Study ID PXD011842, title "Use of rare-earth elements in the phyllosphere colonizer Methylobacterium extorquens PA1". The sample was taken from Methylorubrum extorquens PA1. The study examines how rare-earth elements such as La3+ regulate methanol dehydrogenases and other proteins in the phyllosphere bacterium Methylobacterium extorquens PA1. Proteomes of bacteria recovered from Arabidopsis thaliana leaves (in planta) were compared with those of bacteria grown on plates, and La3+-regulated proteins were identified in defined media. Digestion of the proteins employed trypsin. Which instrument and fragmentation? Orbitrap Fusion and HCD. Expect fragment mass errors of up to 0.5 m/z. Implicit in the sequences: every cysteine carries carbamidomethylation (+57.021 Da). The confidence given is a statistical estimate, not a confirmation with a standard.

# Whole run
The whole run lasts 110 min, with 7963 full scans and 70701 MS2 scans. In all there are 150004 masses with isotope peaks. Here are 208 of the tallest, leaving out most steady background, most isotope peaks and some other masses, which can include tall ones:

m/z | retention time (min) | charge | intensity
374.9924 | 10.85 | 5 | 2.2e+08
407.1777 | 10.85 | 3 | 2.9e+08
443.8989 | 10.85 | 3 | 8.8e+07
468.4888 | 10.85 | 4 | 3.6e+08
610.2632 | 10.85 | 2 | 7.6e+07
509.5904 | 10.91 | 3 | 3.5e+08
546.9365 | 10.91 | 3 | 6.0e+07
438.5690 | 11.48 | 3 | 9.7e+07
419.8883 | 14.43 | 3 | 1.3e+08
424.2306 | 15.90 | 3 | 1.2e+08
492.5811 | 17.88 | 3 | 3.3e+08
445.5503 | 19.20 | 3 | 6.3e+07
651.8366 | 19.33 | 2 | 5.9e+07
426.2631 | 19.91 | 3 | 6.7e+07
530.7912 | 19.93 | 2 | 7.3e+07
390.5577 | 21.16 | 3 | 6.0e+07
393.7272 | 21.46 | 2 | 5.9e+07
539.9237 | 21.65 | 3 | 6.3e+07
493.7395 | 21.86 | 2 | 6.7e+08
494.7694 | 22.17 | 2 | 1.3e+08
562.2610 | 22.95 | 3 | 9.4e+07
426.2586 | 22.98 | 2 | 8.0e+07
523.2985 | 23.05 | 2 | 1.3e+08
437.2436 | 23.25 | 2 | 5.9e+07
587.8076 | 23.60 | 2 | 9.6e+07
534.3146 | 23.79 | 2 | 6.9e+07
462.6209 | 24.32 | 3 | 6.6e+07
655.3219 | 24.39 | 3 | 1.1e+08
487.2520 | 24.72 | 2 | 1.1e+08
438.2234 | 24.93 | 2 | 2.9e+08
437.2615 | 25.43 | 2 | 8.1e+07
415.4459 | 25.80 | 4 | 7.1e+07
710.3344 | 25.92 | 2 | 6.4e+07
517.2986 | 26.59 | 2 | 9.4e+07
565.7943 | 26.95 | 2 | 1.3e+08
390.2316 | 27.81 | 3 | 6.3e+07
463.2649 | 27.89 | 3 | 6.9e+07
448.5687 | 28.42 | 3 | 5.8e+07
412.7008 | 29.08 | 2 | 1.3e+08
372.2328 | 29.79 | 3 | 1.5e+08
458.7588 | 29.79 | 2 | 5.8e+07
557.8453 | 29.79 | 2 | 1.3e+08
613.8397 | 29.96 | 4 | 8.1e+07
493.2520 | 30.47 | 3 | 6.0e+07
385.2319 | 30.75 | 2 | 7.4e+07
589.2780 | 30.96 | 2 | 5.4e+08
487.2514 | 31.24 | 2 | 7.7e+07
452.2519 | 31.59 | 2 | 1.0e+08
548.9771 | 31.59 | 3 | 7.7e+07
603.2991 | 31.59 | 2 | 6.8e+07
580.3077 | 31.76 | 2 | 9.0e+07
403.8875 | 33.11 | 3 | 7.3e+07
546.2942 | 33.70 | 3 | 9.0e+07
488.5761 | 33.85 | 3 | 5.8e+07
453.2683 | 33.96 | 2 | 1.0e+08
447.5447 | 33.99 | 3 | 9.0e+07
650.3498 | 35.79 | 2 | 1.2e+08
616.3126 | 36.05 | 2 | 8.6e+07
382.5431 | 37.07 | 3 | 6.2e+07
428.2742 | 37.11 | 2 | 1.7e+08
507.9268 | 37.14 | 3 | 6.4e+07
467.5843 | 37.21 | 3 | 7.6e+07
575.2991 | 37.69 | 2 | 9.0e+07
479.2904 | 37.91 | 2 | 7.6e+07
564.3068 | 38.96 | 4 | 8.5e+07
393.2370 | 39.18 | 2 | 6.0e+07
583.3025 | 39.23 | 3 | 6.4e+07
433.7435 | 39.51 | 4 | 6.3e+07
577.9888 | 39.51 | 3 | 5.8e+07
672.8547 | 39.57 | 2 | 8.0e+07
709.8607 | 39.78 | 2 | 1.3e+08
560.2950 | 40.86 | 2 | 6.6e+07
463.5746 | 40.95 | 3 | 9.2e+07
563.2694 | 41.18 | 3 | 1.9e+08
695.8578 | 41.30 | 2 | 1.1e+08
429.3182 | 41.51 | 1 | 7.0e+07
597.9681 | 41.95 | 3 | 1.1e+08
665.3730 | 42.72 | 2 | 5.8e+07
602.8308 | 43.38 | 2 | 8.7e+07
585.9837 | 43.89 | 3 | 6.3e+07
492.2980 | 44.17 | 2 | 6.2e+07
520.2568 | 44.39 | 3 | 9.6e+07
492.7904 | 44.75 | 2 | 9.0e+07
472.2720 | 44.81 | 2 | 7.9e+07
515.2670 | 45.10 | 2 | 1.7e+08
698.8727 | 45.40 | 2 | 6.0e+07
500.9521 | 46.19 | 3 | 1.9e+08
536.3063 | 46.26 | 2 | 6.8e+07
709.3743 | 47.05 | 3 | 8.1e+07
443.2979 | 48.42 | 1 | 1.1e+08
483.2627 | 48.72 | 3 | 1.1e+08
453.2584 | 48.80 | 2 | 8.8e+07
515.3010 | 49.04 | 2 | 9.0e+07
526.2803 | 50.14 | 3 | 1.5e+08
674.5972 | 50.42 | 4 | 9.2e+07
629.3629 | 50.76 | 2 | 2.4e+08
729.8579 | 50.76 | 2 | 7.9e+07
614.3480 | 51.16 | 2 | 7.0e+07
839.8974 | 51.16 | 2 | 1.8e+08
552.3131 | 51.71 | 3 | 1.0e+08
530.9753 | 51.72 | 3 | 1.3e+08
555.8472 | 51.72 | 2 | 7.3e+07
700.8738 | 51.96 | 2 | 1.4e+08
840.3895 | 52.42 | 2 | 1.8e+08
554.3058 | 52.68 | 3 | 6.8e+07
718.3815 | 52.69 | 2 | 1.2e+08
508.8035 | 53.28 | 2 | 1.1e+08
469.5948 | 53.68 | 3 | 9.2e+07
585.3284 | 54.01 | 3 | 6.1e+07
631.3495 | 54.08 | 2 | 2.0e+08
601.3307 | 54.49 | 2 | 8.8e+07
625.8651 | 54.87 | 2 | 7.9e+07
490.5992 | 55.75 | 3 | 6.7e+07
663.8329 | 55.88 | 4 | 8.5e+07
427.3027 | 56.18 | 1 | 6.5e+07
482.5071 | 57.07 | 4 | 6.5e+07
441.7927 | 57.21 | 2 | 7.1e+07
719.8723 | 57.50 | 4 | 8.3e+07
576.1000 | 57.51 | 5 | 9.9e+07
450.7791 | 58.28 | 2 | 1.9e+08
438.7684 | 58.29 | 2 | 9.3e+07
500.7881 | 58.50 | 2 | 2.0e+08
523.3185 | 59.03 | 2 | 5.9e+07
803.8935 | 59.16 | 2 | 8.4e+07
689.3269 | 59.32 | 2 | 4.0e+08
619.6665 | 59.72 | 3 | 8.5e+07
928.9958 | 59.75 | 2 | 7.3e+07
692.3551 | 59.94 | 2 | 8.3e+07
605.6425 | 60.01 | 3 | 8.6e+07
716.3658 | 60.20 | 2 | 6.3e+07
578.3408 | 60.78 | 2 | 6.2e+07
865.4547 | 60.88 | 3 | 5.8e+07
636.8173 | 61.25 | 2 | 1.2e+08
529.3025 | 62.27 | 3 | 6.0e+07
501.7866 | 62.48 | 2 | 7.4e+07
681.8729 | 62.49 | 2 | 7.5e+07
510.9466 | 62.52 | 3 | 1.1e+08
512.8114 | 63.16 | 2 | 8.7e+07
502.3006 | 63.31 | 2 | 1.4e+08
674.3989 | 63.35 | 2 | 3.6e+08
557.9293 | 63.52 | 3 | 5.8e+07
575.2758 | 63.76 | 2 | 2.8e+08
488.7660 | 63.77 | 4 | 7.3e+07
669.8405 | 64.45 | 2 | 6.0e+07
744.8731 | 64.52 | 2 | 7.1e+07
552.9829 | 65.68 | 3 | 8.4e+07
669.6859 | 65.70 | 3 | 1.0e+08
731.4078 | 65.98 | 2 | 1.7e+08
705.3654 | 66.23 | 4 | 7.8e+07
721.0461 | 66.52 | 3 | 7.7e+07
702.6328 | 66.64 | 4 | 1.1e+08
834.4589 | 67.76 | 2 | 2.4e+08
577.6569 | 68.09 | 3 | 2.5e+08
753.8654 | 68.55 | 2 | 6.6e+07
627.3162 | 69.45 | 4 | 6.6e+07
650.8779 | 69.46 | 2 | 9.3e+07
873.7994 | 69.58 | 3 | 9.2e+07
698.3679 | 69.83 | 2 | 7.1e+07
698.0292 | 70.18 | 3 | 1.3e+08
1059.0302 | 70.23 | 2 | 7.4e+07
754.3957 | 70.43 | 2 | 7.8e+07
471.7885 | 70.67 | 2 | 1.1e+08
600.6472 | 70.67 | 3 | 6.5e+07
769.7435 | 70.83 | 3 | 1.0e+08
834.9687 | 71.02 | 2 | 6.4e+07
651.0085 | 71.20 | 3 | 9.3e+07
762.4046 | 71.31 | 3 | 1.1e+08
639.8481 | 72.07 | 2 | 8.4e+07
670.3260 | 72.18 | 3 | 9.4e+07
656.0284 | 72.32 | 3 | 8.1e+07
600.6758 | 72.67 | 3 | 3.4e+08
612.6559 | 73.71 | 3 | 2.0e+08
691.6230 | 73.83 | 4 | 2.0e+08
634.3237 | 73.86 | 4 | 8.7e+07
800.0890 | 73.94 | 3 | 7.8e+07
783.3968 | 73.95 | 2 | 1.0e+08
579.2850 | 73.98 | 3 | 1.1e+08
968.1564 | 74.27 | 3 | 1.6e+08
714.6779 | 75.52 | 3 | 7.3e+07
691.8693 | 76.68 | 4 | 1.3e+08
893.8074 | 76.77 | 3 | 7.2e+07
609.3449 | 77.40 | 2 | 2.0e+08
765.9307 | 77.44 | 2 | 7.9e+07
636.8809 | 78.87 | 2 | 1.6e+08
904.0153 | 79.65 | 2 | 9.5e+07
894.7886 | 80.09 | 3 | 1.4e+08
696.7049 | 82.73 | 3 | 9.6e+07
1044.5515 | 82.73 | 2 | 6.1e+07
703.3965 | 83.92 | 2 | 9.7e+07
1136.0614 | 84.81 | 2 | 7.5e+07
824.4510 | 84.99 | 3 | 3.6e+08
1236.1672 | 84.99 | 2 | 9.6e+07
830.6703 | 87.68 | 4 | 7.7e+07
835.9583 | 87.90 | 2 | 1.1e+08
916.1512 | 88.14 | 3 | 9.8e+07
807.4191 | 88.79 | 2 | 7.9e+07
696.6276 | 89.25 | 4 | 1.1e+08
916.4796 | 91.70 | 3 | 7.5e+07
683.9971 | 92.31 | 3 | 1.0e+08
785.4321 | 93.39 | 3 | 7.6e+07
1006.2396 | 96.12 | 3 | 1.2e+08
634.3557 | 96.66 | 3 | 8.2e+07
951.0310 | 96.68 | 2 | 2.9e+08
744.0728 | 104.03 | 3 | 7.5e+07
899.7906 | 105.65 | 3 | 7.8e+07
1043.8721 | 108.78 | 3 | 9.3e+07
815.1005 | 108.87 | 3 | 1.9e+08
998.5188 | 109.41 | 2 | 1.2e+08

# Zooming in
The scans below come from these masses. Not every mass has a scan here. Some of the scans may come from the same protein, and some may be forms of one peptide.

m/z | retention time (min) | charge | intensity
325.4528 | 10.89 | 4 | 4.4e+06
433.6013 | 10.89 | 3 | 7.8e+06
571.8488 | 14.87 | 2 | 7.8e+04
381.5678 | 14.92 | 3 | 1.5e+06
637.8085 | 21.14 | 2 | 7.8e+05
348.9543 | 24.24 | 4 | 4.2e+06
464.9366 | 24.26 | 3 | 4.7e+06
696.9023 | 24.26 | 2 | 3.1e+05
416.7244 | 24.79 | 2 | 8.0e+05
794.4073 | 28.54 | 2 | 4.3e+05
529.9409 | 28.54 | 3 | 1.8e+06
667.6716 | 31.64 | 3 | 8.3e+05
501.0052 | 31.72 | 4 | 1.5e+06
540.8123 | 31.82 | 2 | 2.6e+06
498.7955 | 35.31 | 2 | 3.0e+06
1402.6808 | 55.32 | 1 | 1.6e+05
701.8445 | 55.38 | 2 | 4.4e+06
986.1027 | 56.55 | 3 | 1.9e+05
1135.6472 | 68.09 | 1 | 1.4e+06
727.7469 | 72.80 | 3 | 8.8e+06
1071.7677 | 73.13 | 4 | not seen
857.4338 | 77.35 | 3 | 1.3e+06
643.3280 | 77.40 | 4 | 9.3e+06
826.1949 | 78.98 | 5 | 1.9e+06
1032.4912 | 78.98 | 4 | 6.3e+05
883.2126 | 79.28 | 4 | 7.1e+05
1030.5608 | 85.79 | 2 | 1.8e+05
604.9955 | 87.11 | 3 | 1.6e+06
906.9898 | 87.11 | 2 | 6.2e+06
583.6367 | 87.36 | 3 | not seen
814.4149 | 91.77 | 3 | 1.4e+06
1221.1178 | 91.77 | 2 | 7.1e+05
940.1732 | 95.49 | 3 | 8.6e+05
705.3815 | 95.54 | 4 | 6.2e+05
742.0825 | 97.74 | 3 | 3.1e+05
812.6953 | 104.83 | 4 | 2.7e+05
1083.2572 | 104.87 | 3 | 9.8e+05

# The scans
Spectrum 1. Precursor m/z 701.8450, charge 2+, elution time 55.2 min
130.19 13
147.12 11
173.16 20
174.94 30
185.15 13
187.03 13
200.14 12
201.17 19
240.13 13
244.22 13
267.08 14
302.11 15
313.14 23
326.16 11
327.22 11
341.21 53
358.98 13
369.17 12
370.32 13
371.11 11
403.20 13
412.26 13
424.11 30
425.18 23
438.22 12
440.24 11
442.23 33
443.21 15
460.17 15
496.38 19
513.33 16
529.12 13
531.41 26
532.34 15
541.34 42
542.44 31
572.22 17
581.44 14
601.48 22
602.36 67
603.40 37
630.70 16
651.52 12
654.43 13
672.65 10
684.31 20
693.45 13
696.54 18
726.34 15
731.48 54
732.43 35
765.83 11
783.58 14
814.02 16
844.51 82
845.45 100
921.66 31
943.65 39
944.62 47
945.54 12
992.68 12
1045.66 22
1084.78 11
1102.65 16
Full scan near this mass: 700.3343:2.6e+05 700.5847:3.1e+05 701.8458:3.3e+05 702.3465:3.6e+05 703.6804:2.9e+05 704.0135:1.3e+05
Best match: DGEGTVIEAQLDR
Chance of being right: 99%
Peak labels: b2 173.16; b3 302.11; b4-18 341.21; y3 403.20; b5-18 442.23; b5 460.17; y4-18 513.33; y4 531.41; b6-18 541.34; y5 602.36; b7-18 654.43; y6 731.48; y7 844.51; y8 943.65

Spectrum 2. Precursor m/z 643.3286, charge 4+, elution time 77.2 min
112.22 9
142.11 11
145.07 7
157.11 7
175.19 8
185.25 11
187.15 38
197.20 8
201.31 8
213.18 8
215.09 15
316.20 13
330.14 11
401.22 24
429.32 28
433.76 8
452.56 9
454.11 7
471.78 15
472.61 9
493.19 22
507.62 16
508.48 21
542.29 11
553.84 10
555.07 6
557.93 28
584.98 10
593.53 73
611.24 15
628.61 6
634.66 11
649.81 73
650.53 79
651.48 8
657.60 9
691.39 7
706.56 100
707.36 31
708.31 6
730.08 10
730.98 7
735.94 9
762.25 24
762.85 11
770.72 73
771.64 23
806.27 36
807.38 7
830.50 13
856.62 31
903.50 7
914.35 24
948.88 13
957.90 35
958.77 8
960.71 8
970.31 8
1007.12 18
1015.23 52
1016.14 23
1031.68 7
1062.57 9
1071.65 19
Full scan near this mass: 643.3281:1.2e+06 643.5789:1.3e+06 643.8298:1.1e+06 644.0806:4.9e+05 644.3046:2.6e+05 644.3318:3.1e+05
Best match: ITDVIDSDTAQLIAEEMGHTVRR
Chance of being right: 99%
Peak labels: y1 175.19; a2 187.15; b2-18 197.20; b2 215.09; b3 330.14; a4 401.22; b4 429.32; y11^3 433.76; b5 542.29; y9^2 557.93; y10^2 593.53; y11^2 649.81; b6 657.60; y12^2 706.56; y13^2 770.72; y14^2 806.27; y7 or y15^2 856.62; y16^2 914.35; y17^2 957.90; b9 960.71; y18^2 1015.23; b10 1031.68

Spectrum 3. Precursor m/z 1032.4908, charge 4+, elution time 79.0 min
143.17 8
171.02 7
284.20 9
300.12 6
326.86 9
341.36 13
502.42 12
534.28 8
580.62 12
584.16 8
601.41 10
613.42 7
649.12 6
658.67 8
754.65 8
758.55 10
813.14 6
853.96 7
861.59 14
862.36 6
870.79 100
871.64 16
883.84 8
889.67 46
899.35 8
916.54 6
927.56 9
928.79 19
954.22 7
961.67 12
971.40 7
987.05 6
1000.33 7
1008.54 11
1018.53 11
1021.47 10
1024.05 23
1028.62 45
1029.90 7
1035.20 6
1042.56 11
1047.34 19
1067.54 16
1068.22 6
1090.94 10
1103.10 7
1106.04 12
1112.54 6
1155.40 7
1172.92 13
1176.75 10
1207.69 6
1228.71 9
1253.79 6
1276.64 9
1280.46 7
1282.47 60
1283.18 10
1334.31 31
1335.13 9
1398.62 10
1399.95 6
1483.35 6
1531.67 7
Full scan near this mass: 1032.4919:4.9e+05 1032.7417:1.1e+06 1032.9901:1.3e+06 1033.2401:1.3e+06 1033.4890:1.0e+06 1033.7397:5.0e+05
Best match: VAESDVEEGLTSDEPDLEEDLDPRPPVVTIMGHVDHGK
Chance of being right: 90%
Peak labels: a2 143.17; b3 300.12; y3 341.36; b5 502.42; b6 601.41; y16^2 870.79; y24^3 889.67; b9 916.54; b11-18 1112.54; y25^2 1398.62

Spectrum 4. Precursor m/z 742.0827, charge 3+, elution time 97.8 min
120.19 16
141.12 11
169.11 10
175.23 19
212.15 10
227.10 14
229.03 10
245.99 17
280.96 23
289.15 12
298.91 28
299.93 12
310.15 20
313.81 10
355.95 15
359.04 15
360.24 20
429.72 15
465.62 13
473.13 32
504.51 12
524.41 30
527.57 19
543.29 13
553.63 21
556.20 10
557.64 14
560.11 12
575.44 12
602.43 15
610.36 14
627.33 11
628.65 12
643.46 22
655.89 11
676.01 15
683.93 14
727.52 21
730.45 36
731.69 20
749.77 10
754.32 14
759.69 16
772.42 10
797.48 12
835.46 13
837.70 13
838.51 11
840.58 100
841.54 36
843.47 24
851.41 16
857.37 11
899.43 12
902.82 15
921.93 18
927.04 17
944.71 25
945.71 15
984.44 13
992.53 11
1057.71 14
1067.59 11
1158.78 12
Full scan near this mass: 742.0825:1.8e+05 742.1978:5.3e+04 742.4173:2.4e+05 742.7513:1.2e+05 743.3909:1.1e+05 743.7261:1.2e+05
Best match: [Carbamyl]-IVRDVTIPETITIQELANR
Chance of being right: 85%
Other possibilities: none of these (confidence 15%)
Peak labels: y1 175.23; y2 289.15; b5^2 313.81; y3 360.24; y8^2 473.13; b10-18^2 575.44; y5 602.43; b6 727.52; y6 730.45; y13^2 749.77; b7 840.58; b7 iso1 841.54; y7 843.47; y8 944.71; y8 iso1 945.71; y9 1057.71; y10 1158.78

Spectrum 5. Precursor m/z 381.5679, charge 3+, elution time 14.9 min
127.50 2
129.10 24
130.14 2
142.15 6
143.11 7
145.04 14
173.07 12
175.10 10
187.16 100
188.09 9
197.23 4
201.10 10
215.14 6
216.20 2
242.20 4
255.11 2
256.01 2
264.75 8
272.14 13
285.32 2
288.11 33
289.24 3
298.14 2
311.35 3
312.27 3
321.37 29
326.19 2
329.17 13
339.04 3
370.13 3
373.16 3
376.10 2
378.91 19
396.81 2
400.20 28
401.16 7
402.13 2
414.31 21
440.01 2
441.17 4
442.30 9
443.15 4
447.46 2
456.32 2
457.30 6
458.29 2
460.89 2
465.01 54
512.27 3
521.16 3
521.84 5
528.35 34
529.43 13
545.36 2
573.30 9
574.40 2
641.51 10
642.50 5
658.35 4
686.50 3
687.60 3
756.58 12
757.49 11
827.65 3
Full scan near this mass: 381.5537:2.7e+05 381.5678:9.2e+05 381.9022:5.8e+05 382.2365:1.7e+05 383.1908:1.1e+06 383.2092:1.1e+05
Best match: TITADIKKPR
Chance of being right: 99%
Peak labels: y1 175.10; a2 187.16; y3^2 201.10; b2 215.14; y2-17 255.11; y4^2 264.75; y2 272.14; a3 288.11; b3-18 298.14; y5^2 321.37; y6^2 378.91; y3 400.20; y3 iso1 401.16; y7^2 414.31; y8^2 465.01; y4 528.35; y4 iso1 529.43; y5 641.51; y5 iso1 642.50; y6 756.58

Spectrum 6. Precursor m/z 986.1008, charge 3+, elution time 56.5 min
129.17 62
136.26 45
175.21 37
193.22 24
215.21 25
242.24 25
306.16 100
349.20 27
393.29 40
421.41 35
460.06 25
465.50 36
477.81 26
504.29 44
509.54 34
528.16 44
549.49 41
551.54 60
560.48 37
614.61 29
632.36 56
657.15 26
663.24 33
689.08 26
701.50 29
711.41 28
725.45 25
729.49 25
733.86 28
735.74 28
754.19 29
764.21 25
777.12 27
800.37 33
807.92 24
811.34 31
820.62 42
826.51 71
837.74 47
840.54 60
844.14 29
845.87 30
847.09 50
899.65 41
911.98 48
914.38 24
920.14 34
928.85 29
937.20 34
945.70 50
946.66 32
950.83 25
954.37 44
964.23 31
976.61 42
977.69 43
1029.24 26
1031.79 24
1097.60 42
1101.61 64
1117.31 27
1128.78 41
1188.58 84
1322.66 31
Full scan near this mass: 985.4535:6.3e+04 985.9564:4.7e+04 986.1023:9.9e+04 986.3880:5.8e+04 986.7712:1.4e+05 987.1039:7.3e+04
Best match: LKDDAKEVTAGYECGMSFQNYQDMR
Chance of being right: 99%
Peak labels: immonium Y 136.26; y1 175.21; b2 242.24; y2 306.16; y3 421.41; y7^2 477.81; y4 549.49; y8^2 551.54; y11^2 689.08; b7 800.37; y6 826.51; b8 899.65; b17^2 928.85; y7 954.37; y8 1101.61; b11 1128.78; y9 1188.58

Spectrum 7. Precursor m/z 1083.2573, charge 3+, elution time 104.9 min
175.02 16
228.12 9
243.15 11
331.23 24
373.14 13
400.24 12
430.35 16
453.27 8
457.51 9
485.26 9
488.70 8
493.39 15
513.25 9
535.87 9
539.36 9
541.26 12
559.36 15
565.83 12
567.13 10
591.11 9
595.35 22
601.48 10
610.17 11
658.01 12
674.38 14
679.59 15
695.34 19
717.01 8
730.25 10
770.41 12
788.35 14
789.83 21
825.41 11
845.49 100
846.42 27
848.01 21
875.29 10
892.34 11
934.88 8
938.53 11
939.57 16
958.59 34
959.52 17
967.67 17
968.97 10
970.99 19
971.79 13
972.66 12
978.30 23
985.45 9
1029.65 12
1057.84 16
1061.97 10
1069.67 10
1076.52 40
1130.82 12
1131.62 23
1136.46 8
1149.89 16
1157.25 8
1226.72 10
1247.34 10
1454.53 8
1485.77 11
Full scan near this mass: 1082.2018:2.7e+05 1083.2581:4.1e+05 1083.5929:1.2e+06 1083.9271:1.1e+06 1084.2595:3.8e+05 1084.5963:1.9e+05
Best match: ELPIIIKGDVQGSVEAINGALTALGNDEVGVR
Chance of being right: 99%
Peak labels: y1 175.02; b2 243.15; y3 331.23; y4 430.35; b4 453.27; y5 559.36; y11^2 565.83; y13^2 658.01; y6 674.38; b6 679.59; y7-18 770.41; y7 788.35; b16^2 825.41; y8 845.49; y8 iso1 846.42; y9 958.59; y9 iso1 959.52; b19^2 967.67; y10 1029.65; y22-18^2 1076.52; y29^2 1454.53; y15 1485.77

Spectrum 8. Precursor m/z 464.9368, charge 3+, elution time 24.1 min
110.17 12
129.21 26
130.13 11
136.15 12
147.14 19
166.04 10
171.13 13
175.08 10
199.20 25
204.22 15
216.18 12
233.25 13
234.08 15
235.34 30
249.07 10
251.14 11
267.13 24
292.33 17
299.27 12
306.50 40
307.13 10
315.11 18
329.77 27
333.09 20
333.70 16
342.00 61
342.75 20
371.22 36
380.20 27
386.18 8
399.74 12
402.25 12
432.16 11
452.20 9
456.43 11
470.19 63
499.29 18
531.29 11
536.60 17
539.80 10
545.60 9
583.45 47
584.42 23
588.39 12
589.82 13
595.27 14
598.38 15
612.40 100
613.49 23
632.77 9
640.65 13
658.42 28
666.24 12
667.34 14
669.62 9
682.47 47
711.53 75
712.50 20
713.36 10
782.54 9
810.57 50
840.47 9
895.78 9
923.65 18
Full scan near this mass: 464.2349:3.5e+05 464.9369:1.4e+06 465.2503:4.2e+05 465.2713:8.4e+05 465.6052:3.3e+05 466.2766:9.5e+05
Best match: LLRNDVVIHEGK
Chance of being right: 99%
Peak labels: immonium H 110.17; y1-18 129.21; y1 147.14; a2 199.20; y2 204.22; y5^2 292.33; y6^2 342.00; y4 470.19; y5 583.45; y5 iso1 584.42; b5 612.40; b5 iso1 613.49; y11^2 640.65; y6 682.47; b6 711.53; b6 iso1 712.50; b7 810.57; b8 923.65

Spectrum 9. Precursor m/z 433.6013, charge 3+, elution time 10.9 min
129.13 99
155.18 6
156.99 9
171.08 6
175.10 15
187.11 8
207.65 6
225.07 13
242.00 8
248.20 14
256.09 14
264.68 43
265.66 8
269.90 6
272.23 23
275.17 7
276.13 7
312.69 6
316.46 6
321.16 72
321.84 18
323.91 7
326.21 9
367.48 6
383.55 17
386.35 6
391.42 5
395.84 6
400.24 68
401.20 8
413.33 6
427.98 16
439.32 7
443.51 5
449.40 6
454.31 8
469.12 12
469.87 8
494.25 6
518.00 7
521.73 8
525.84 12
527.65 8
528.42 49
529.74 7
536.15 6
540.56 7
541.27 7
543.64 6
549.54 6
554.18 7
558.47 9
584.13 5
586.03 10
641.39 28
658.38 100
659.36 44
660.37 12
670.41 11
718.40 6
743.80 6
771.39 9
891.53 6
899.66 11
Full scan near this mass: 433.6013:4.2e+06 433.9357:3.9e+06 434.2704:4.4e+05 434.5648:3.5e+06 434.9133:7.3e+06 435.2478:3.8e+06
Relative to scan 5, the neutral mass is about 156.10 Da heavier. Shared peaks include that scan's y1, y3, y4, y4^2, y5 and y5^2.
Best match: RTITADIKKPR
Chance of being right: 99%
Peak labels: a1 129.13; y1-18 156.99; y1 175.10; y4^2 264.68; y2 or b5^2 272.23; y5^2 321.16; b7^2 386.35; y3 400.24; y3 iso1 401.20; precursor-18^3 427.98; b4-18 454.31; y4 528.42; y5 641.39; b6 658.38; b6 iso1 659.36; b7 771.39; b8 899.66

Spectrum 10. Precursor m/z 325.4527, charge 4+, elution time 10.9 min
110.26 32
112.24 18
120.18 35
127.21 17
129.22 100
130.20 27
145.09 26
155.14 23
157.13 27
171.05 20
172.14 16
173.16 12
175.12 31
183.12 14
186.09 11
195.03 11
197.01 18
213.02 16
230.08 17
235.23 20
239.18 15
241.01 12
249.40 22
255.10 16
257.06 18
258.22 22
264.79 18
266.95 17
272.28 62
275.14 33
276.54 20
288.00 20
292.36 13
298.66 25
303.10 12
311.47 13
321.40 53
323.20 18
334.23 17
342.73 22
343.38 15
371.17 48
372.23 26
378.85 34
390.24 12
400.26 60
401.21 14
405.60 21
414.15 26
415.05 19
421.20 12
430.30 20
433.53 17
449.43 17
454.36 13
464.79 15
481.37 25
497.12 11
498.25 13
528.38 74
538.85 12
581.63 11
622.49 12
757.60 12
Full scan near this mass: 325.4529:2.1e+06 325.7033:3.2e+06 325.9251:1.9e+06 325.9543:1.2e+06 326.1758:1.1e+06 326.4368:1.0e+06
Same neutral mass as scan 9, at another charge and at about the same time. Shared peaks include scan 9's y1, y3 and y4.
Best match: RTITADIKKPR
Chance of being right: 99%
Peak labels: a1 129.22; y1-18 157.13; y1 175.12; b3^2 186.09; b2 258.22; y2 or b5^2 272.28; b3 371.17; y6^2 378.85; y3 400.26; y3 iso1 401.21; y8^2 464.79; y4 528.38

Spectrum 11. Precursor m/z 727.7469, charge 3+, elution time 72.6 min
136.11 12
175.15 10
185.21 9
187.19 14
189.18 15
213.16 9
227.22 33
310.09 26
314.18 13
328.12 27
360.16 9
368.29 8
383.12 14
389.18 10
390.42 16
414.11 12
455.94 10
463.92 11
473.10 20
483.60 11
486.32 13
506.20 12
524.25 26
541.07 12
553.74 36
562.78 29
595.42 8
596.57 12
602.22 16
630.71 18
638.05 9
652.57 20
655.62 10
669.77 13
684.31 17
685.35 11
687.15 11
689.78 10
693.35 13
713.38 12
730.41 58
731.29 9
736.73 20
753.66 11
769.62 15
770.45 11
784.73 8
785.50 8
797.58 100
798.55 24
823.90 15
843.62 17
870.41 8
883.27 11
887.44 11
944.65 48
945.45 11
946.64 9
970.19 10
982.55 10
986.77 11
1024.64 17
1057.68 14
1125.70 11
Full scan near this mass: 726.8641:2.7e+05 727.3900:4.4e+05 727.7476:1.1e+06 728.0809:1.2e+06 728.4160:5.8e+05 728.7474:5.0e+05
Compared with scan 4, this peptide measures about 43.01 Da lighter. The peaks in common include that scan's y1, y3, y5, y6, y7, y8 and y9. Moved by the same mass: scan 4's b7 to 797.58.
Best match: IVRDVTIPETITIQELANR
Chance of being right: 99%
Peak labels: y1 175.15; a2 or b3^2 185.21; b2 213.16; y3 360.16; y8^2 or y4 473.10; b10-18^2 553.74; b10^2 562.78; y5 602.22; y12^2 693.35; y6-17 713.38; y6 730.41; y6 iso1 731.29; b7 797.58; b7 iso1 798.55; y7 843.62; y8 944.65; y8 iso1 945.45; y9 1057.68

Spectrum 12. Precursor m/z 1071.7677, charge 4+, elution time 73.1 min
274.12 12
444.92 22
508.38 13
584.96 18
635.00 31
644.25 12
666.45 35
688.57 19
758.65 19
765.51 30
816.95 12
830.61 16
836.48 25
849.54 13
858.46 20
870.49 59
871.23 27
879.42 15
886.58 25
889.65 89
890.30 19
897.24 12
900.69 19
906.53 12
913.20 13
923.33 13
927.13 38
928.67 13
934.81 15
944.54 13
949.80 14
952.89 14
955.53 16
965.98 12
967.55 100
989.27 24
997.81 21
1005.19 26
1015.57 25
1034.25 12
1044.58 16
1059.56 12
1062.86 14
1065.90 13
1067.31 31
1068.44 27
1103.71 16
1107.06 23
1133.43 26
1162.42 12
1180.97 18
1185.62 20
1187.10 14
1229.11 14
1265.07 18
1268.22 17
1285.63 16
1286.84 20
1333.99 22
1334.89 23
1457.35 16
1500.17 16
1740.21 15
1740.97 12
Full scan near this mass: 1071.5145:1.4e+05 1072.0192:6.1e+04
Best match: no confident match

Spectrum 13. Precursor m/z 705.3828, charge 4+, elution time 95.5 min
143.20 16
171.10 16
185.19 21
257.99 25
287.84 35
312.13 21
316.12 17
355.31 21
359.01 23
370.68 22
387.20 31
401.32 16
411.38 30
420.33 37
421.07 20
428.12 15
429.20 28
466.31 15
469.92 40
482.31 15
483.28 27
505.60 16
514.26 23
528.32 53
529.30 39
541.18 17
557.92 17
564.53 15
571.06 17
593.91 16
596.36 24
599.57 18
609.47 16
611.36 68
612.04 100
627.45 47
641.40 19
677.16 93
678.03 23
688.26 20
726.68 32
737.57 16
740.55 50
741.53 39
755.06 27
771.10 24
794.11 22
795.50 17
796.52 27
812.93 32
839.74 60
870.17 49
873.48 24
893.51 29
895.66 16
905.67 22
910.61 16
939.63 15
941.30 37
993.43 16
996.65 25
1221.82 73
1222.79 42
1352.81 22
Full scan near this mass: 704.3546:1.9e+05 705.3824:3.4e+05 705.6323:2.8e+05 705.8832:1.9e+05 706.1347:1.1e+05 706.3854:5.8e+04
Best match: VTDIVVIVVAADDGVMPQTVEAIQHAK
Chance of being right: 99%
Peak labels: b3 316.12; y3 355.31; a4 401.32; b4-18 411.38; b4 429.20; y4-17 466.31; y4 483.28; b10^2 505.60; b5 528.32; y5 596.36; b6-18 609.47; y11^2 611.36; b6 627.45; y12^2 677.16; y13^2 726.68; b7 740.55; y14^2 755.06; y7 796.52; b8 839.74; y16^2 870.17; y8 895.66; y17^2 905.67; y18^2 941.30; y9 996.65; y11 1221.82; y11 iso1 1222.79; y12 1352.81

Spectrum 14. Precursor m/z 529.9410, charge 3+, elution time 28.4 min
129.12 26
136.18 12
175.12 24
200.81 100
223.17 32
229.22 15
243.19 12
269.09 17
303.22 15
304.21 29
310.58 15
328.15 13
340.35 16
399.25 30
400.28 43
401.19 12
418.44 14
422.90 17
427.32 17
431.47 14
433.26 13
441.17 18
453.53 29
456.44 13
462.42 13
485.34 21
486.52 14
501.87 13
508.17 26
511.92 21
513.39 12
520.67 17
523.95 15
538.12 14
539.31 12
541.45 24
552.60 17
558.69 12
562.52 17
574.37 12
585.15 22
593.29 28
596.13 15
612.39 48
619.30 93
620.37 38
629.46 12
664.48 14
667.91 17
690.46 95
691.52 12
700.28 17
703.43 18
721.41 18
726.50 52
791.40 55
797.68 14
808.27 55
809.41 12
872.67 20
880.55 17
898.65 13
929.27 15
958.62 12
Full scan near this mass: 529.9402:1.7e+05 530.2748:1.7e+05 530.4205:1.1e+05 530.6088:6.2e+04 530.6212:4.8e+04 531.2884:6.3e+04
Best match: GRLTIANATAGEEER
Chance of being right: 99%
Peak labels: y1 175.12; y2 304.21; b8^2 399.25; a4 400.28; y3 433.26; b10^2 485.34; a5 513.39; b5 541.45; b6 612.39; y5 619.30; y5 iso1 620.37; y6 690.46; y6 iso1 691.52; b7 726.50; y7 791.40; b9-18 880.55; b9 898.65

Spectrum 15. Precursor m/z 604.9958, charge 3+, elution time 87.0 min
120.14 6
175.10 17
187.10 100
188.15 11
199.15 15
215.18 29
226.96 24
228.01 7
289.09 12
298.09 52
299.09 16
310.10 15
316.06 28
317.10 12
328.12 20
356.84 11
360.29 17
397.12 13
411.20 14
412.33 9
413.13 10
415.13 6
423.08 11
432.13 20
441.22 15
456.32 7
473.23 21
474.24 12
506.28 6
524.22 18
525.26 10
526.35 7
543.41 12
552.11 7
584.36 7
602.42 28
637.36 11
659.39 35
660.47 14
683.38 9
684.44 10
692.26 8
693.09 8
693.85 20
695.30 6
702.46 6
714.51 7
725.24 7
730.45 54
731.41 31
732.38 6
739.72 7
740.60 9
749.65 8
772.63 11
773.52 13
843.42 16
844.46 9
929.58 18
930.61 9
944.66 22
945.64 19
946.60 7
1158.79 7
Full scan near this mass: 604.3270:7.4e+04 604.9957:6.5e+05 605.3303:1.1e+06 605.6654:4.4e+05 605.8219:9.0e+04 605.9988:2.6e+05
Against scan 11, the neutral mass is about 368.25 Da lighter. Shared peaks include scan 11's y1, y3, y5, y6, y7, y8 and y12^2.
Best match: DVTIPETITIQELANR
Chance of being right: 99%
Peak labels: y1 175.10; a2 187.10; b2 215.18; y2 289.09; b3-18 298.09; b3 316.06; y3 360.29; b4-18 411.20; y4-17 456.32; y4 or y8^2 473.23; y5-18 584.36; y5 602.42; b6-18 637.36; y12^2 693.09; y6 730.45; y6 iso1 731.41; y13-18^2 740.60; y13^2 749.65; y7 843.42; y7 iso1 844.46; y8 944.66; y10 1158.79

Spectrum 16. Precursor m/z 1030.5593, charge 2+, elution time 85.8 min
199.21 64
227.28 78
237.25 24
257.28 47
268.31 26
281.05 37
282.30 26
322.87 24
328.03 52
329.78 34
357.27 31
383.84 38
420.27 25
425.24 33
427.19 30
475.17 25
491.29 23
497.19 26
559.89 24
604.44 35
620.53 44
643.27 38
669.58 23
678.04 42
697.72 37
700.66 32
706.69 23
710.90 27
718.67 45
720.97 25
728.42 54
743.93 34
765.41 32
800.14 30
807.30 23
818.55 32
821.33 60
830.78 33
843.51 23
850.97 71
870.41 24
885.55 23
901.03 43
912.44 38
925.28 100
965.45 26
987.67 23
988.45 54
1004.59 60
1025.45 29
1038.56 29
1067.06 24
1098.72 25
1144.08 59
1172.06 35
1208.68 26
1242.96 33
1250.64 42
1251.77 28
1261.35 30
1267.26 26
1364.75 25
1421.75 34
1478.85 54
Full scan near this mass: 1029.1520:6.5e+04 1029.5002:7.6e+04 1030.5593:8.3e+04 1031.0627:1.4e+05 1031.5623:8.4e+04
Best match: ILLSGVGGITESDITLAN[Deamidated]ASK
Chance of being right: 65%
Other possibilities: none of these (confidence 35%)
Peak labels: a2 199.21; b2 227.28; y4 420.27; b4 427.19; y5 491.29; y6 604.44; a8 669.58; b8 697.72; y14^2 710.90; y8 818.55; y12 1250.64; y12 iso1 1251.77

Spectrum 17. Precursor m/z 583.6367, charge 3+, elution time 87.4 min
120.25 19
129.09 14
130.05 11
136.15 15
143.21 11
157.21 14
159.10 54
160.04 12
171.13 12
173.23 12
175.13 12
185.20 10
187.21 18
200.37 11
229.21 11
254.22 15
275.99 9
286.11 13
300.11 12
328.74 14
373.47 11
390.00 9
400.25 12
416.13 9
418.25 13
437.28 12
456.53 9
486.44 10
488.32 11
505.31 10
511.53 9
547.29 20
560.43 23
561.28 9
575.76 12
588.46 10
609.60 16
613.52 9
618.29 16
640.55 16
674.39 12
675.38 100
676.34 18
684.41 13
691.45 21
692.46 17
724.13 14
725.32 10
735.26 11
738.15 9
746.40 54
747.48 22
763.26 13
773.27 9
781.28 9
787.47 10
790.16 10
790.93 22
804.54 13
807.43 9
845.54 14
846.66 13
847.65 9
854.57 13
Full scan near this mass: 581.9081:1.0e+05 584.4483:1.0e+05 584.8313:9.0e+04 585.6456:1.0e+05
Best match: GTLFTGDIVVAGAEWGR
Chance of being right: 99%
Peak labels: immonium F 120.25; y1 175.13; b3-18 254.22; y3-18 400.25; y3 418.25; y4 547.29; y5 618.29; b7-18 674.39; y6 675.38; y6 iso1 676.34; y7 746.40; y7 iso1 747.48; y8 845.54

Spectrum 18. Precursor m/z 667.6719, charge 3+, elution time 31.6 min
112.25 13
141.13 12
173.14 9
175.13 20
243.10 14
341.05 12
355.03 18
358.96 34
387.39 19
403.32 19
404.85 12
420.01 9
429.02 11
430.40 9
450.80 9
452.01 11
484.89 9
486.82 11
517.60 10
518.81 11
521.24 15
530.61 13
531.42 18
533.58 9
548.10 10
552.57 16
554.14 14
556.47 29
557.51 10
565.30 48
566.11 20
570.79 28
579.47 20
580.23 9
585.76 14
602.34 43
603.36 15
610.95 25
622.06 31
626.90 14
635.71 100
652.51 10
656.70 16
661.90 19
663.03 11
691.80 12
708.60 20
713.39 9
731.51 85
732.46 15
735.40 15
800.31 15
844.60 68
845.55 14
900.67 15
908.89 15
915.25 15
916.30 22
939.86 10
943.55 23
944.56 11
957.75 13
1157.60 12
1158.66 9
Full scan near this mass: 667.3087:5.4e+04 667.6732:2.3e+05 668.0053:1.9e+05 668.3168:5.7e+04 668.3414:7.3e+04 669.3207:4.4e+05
Relative to scan 1, this peptide measures about 598.32 Da heavier. Recurring here: scan 1's y3, y4, y5, y6, y7 and y8.
Best match: ANEKRDGEGTVIEAQLDR
Chance of being right: 99%
Peak labels: y1 175.13; y3 403.32; b8^2 450.80; y4 531.42; b11^2 579.47; y5 602.34; y5 iso1 603.36; b12-18^2 626.90; b12^2 635.71; precursor-18^3 661.90; y6-18 713.39; y6 731.51; y6 iso1 732.46; b15^2 800.31; y7 844.60; y7 iso1 845.55; y16^2 908.89; y8 943.55; y8 iso1 944.56; b11 1157.60; b11 iso1 1158.66

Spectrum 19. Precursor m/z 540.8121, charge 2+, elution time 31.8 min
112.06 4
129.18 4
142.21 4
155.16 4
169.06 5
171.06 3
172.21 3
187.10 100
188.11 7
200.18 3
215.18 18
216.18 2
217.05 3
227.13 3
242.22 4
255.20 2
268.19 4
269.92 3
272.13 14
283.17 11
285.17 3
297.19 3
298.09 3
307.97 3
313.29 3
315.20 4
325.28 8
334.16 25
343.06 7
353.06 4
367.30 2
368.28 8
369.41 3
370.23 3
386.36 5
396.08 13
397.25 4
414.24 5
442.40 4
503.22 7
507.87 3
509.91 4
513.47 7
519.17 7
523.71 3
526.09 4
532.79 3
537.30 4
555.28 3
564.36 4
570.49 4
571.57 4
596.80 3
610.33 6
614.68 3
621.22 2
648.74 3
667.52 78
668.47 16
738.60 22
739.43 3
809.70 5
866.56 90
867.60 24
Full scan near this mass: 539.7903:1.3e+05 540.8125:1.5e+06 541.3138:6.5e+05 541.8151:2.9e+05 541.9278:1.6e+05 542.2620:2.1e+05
Best match: TIGAAPGAVAPR
Chance of being right: 99%
Peak labels: a2 187.10; b2 215.18; y2 or b3 272.13; a4 315.20; y7^2 334.16; a5 386.36; b5-18 396.08; b5-18 iso1 397.25; b5 414.24; y4 442.40; y5 513.47; y6 570.49; y7 667.52; y7 iso1 668.47; y8 or b9 738.60; y10 866.56; y10 iso1 867.60

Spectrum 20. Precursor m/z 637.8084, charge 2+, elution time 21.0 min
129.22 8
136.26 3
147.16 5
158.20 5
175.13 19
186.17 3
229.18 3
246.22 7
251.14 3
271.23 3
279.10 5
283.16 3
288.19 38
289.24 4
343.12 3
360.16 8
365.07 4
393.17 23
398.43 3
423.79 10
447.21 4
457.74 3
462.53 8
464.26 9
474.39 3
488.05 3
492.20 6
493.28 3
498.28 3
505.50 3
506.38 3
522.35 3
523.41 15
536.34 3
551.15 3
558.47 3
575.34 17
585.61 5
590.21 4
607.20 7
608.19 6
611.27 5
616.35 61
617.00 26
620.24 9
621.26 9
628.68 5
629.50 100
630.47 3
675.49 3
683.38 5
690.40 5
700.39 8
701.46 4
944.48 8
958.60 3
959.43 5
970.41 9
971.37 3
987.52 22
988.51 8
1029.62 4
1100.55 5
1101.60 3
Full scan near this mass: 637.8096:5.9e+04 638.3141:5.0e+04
Best match: [Carbamyl]-NAAERDGTEIR
Chance of being right: 80%
Other possibilities: none of these (confidence 20%)
Peak labels: y1 175.13; b2 229.18; y2-17 271.23; b3-17 283.16; y2 288.19; y7^2 423.79; y5 575.34; b6-17 683.38; y6 690.40; b6 700.39; b6 iso1 701.46; a9 959.43; b9-17 970.41; b9-17 iso1 971.37; b9 987.52; b9 iso1 988.51

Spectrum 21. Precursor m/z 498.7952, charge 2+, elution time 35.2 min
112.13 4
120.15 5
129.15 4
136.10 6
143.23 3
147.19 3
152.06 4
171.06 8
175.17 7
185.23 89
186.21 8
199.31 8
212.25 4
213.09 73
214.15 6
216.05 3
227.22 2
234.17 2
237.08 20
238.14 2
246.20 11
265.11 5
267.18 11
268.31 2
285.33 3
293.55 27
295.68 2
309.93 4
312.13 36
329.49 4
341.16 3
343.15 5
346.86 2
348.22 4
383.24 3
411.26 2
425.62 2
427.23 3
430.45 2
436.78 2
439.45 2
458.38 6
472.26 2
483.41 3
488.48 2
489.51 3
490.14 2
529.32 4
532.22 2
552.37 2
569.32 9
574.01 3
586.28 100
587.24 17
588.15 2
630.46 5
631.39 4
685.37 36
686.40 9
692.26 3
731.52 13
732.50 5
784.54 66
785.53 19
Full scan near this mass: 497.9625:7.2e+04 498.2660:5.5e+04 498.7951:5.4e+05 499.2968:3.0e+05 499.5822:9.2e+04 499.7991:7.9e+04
Best match: VIVVPNEAR
Chance of being right: 99%
Peak labels: y1 175.17; a2 185.23; b2 213.09; y2 246.20; y5^2 293.55; b3 312.13; b4 411.26; y4-17 472.26; y5-17 569.32; y5 586.28; y5 iso1 587.24; y6 685.37; y6 iso1 686.40; y7 784.54; y7 iso1 785.53

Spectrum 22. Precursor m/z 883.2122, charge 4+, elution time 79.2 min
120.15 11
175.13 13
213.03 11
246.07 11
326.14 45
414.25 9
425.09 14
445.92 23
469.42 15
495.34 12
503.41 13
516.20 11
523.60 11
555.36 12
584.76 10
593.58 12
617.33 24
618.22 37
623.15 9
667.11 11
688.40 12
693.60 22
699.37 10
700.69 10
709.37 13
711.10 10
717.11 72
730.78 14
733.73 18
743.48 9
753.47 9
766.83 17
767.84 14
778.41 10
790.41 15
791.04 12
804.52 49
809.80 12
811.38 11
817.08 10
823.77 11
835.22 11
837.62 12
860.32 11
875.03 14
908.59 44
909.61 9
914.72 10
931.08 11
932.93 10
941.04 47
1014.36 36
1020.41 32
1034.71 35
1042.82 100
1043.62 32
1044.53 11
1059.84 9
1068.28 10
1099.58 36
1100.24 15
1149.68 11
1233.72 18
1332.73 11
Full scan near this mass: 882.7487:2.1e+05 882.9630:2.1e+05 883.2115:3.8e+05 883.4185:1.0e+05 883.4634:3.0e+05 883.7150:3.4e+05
Best match: HVPYAGPSVPVEVLGFN[Deamidated]GTPDAGDRVIVVPNEAR
Chance of being right: 75%
Other possibilities: HVPYAGPSVPVEVLGFNGTPDAGDRVIVVPN[Deamidated]EAR (confidence 5%); none of these (confidence 20%)
Positional isomers that this scan does not fully resolve.
Peak labels, taking the likeliest candidate: immonium F 120.15; y1 175.13; y2 246.07; b10^2 503.41; b12^2 617.33; b13^2 667.11; y21^3 733.73; y15^2 804.52; b9 908.59; b9 iso1 909.61; y18^2 941.04; y19^2 1014.36; y20^2 1042.82; b21^2 1068.28; y21^2 1099.58; b12 1233.72; b13 1332.73

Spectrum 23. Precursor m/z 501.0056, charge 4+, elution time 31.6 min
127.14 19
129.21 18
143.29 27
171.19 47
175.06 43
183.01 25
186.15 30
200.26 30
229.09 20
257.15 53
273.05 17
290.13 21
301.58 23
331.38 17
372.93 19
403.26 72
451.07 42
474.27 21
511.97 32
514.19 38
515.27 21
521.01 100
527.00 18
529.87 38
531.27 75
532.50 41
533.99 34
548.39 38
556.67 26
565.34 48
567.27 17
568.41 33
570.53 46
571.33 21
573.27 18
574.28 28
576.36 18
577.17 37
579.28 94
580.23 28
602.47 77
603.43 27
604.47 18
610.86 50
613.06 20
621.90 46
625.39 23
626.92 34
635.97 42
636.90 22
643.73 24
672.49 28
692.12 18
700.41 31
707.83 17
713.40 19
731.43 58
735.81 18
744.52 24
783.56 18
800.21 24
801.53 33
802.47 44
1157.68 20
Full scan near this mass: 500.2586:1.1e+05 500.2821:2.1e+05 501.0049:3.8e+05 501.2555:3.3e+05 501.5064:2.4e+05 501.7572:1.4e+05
Same neutral mass as scan 18, at another charge and at about the same time. Shared peaks include that scan's b11^2, b12^2, b15^2, y1, y3, y4, y5 and y6.
Best match: ANEKRDGEGTVIEAQLDR
Chance of being right: 99%
Peak labels: y1 175.06; b2 186.15; y2-17 273.05; y2 290.13; y3 403.26; b8^2 451.07; b10^2 529.87; y4 531.27; b15^3 533.99; b11^2 579.28; y5 602.47; y5 iso1 603.43; b12^2 635.97; b13^2 700.41; y6-18 713.40; y6 731.43; b14^2 735.81; b15^2 800.21; b11 1157.68

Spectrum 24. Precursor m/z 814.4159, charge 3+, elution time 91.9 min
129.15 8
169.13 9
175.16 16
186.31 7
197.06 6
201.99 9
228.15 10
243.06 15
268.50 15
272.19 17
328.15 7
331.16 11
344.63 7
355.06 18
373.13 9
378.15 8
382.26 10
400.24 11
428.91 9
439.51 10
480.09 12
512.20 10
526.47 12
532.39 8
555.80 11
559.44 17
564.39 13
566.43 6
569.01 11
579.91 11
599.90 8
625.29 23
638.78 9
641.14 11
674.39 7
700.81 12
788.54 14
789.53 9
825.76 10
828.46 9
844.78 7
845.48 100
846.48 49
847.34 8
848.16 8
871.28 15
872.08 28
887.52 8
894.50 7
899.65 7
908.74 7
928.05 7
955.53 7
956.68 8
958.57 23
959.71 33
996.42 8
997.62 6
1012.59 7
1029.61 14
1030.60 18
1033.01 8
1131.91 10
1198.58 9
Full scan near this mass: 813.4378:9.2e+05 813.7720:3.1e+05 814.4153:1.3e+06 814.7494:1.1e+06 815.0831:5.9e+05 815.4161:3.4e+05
Compared with scan 7, the neutral mass is about 806.52 Da lighter. The peaks in common include that scan's y1, y3, y5, y6, y7, y8, y9 and y10. Shifted by that mass, divided by the ion's charge: scan 7's b19^2 to 564.39 (b12^2 here).
Best match: GDVQGSVEAINGALTALGNDEVGVR
Chance of being right: 99%
Peak labels: y1 175.16; b3 272.19; y3 331.16; b4-18 382.26; b4 400.24; y9^2 480.09; y5 559.44; b12^2 564.39; b13^2 599.90; b7-18 625.29; y6 674.39; y7 788.54; y7 iso1 789.53; y8-17 828.46; y8 845.48; y8 iso1 846.48; b10 956.68; y9 958.57; y10 1029.61; b13 1198.58

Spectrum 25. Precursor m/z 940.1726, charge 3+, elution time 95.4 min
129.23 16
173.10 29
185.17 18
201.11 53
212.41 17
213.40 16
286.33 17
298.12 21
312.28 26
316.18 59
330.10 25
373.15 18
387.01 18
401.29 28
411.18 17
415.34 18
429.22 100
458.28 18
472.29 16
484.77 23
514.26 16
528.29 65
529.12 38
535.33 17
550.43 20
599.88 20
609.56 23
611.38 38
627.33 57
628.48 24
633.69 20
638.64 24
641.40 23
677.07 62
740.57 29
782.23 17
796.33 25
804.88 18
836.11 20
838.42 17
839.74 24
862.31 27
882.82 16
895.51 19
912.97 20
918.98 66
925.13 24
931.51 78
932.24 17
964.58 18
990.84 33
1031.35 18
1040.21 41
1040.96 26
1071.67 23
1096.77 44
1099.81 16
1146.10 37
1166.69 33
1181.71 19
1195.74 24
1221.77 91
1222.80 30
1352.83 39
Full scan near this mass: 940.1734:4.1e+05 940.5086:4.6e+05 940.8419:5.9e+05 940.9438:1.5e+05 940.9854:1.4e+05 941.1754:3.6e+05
The same neutral mass as scan 13, at another charge and at about the same time. The peaks in common include scan 13's b6, b7, y7, y8, y11, y11^2, y12 and y12^2.
Best match: VTDIVVIVVAADDGVMPQTVEAIQHAK
Chance of being right: 90%
Peak labels: a2 173.10; b2 201.11; b3-18 298.12; b3 316.18; b4-18 411.18; b4 429.22; y13^3 484.77; b5 528.29; y11^2 611.38; b6 627.33; b6 iso1 628.48; y12^2 677.07; b7 740.57; y7 796.33; y8 895.51; y19^2 990.84; y20^2 1040.21; y21^2 1096.77; y22^2 1146.10; y23^2 or b12 1195.74; y11 1221.77; y11 iso1 1222.80; y12 1352.83

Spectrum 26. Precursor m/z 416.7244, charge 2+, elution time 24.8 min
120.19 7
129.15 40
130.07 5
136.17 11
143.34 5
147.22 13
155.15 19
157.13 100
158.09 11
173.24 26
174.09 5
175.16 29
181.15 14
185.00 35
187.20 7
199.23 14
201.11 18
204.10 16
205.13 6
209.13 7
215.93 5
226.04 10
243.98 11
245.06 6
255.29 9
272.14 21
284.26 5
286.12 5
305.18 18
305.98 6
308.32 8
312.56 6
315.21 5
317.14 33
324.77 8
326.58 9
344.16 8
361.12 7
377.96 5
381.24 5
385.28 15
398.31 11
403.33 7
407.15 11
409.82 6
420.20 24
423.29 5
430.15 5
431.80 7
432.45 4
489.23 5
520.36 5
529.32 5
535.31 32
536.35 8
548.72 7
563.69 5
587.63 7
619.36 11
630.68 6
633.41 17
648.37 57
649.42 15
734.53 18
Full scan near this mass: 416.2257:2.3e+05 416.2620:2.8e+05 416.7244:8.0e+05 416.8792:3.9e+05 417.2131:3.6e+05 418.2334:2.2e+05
Best match: ALIDDTGK
Chance of being right: 98%
Peak labels: y1-18 129.15; y1 147.22; a2 157.13; b2 185.00; y2-17 187.20; y2 204.10; y3 305.18; y4 420.20; y5 535.31; y5 iso1 536.35; y6 648.37; y6 iso1 649.42

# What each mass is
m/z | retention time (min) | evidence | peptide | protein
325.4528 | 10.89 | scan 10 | RTITADIKKPR | infB
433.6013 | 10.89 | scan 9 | RTITADIKKPR | infB
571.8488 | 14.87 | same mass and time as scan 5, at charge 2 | TITADIKKPR | infB
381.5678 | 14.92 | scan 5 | TITADIKKPR | infB
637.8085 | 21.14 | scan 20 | [Carbamyl]-NAAERDGTEIR (uncertain) | infB, if the peptide is right
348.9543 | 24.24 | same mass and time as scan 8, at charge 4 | LLRNDVVIHEGK | infB
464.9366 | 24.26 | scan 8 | LLRNDVVIHEGK | infB
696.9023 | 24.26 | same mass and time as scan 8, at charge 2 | LLRNDVVIHEGK | infB
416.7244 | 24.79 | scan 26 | ALIDDTGK | infB
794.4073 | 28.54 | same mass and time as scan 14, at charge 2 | GRLTIANATAGEEER | infB
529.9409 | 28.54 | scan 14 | GRLTIANATAGEEER | infB
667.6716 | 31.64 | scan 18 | ANEKRDGEGTVIEAQLDR | infB
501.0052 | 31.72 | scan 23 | ANEKRDGEGTVIEAQLDR | infB
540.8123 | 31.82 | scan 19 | TIGAAPGAVAPR | infB
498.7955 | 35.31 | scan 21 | VIVVPNEAR | infB
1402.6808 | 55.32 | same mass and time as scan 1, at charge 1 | DGEGTVIEAQLDR | infB
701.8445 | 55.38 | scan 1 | DGEGTVIEAQLDR | infB
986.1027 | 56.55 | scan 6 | LKDDAKEVTAGYECGMSFQNYQDMR | infB
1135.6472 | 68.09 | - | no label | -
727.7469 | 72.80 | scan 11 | IVRDVTIPETITIQELANR | infB
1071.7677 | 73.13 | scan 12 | no label | -
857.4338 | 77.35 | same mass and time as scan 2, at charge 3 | ITDVIDSDTAQLIAEEMGHTVRR | infB
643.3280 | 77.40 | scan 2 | ITDVIDSDTAQLIAEEMGHTVRR | infB
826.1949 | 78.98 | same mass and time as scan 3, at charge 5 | VAESDVEEGLTSDEPDLEEDLDPRPPVVTIMGHVDHGK | infB
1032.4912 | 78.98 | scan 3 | VAESDVEEGLTSDEPDLEEDLDPRPPVVTIMGHVDHGK | infB
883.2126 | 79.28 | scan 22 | HVPYAGPSVPVEVLGFN[Deamidated]GTPDAGDRVIVVPNEAR (site uncertain) | infB
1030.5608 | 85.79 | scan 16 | ILLSGVGGITESDITLAN[Deamidated]ASK (uncertain) | infB, if the peptide is right
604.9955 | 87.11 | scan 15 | DVTIPETITIQELANR | infB
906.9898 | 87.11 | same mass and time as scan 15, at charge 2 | DVTIPETITIQELANR | infB
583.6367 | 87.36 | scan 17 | GTLFTGDIVVAGAEWGR | infB
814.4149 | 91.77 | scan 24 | GDVQGSVEAINGALTALGNDEVGVR | infB
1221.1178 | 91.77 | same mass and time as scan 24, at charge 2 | GDVQGSVEAINGALTALGNDEVGVR | infB
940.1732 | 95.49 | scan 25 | VTDIVVIVVAADDGVMPQTVEAIQHAK | infB
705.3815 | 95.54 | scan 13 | VTDIVVIVVAADDGVMPQTVEAIQHAK | infB
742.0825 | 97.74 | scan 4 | [Carbamyl]-IVRDVTIPETITIQELANR | infB
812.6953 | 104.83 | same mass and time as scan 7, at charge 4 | ELPIIIKGDVQGSVEAINGALTALGNDEVGVR | infB
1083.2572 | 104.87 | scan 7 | ELPIIIKGDVQGSVEAINGALTALGNDEVGVR | infB

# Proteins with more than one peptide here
- Scans 1, 2, 3, 4, 5, 6, 7, 8, 9, 10, 11, 13, 14, 15, 17, 18, 19, 21, 22, 23, 24, 25 and 26: 19 peptides of Translation initiation factor IF-2 (infB, A0A2N9AQR3, Methylorubrum extorquens). These scans cover residues 52-63, 271-281, 361-375, 401-419, 440-500, 558-584, 656-673, 686-702, 705-746, 788-819, 930-941 and 948-972 of its 989 residues. Scans 16 and 20 may belong here too.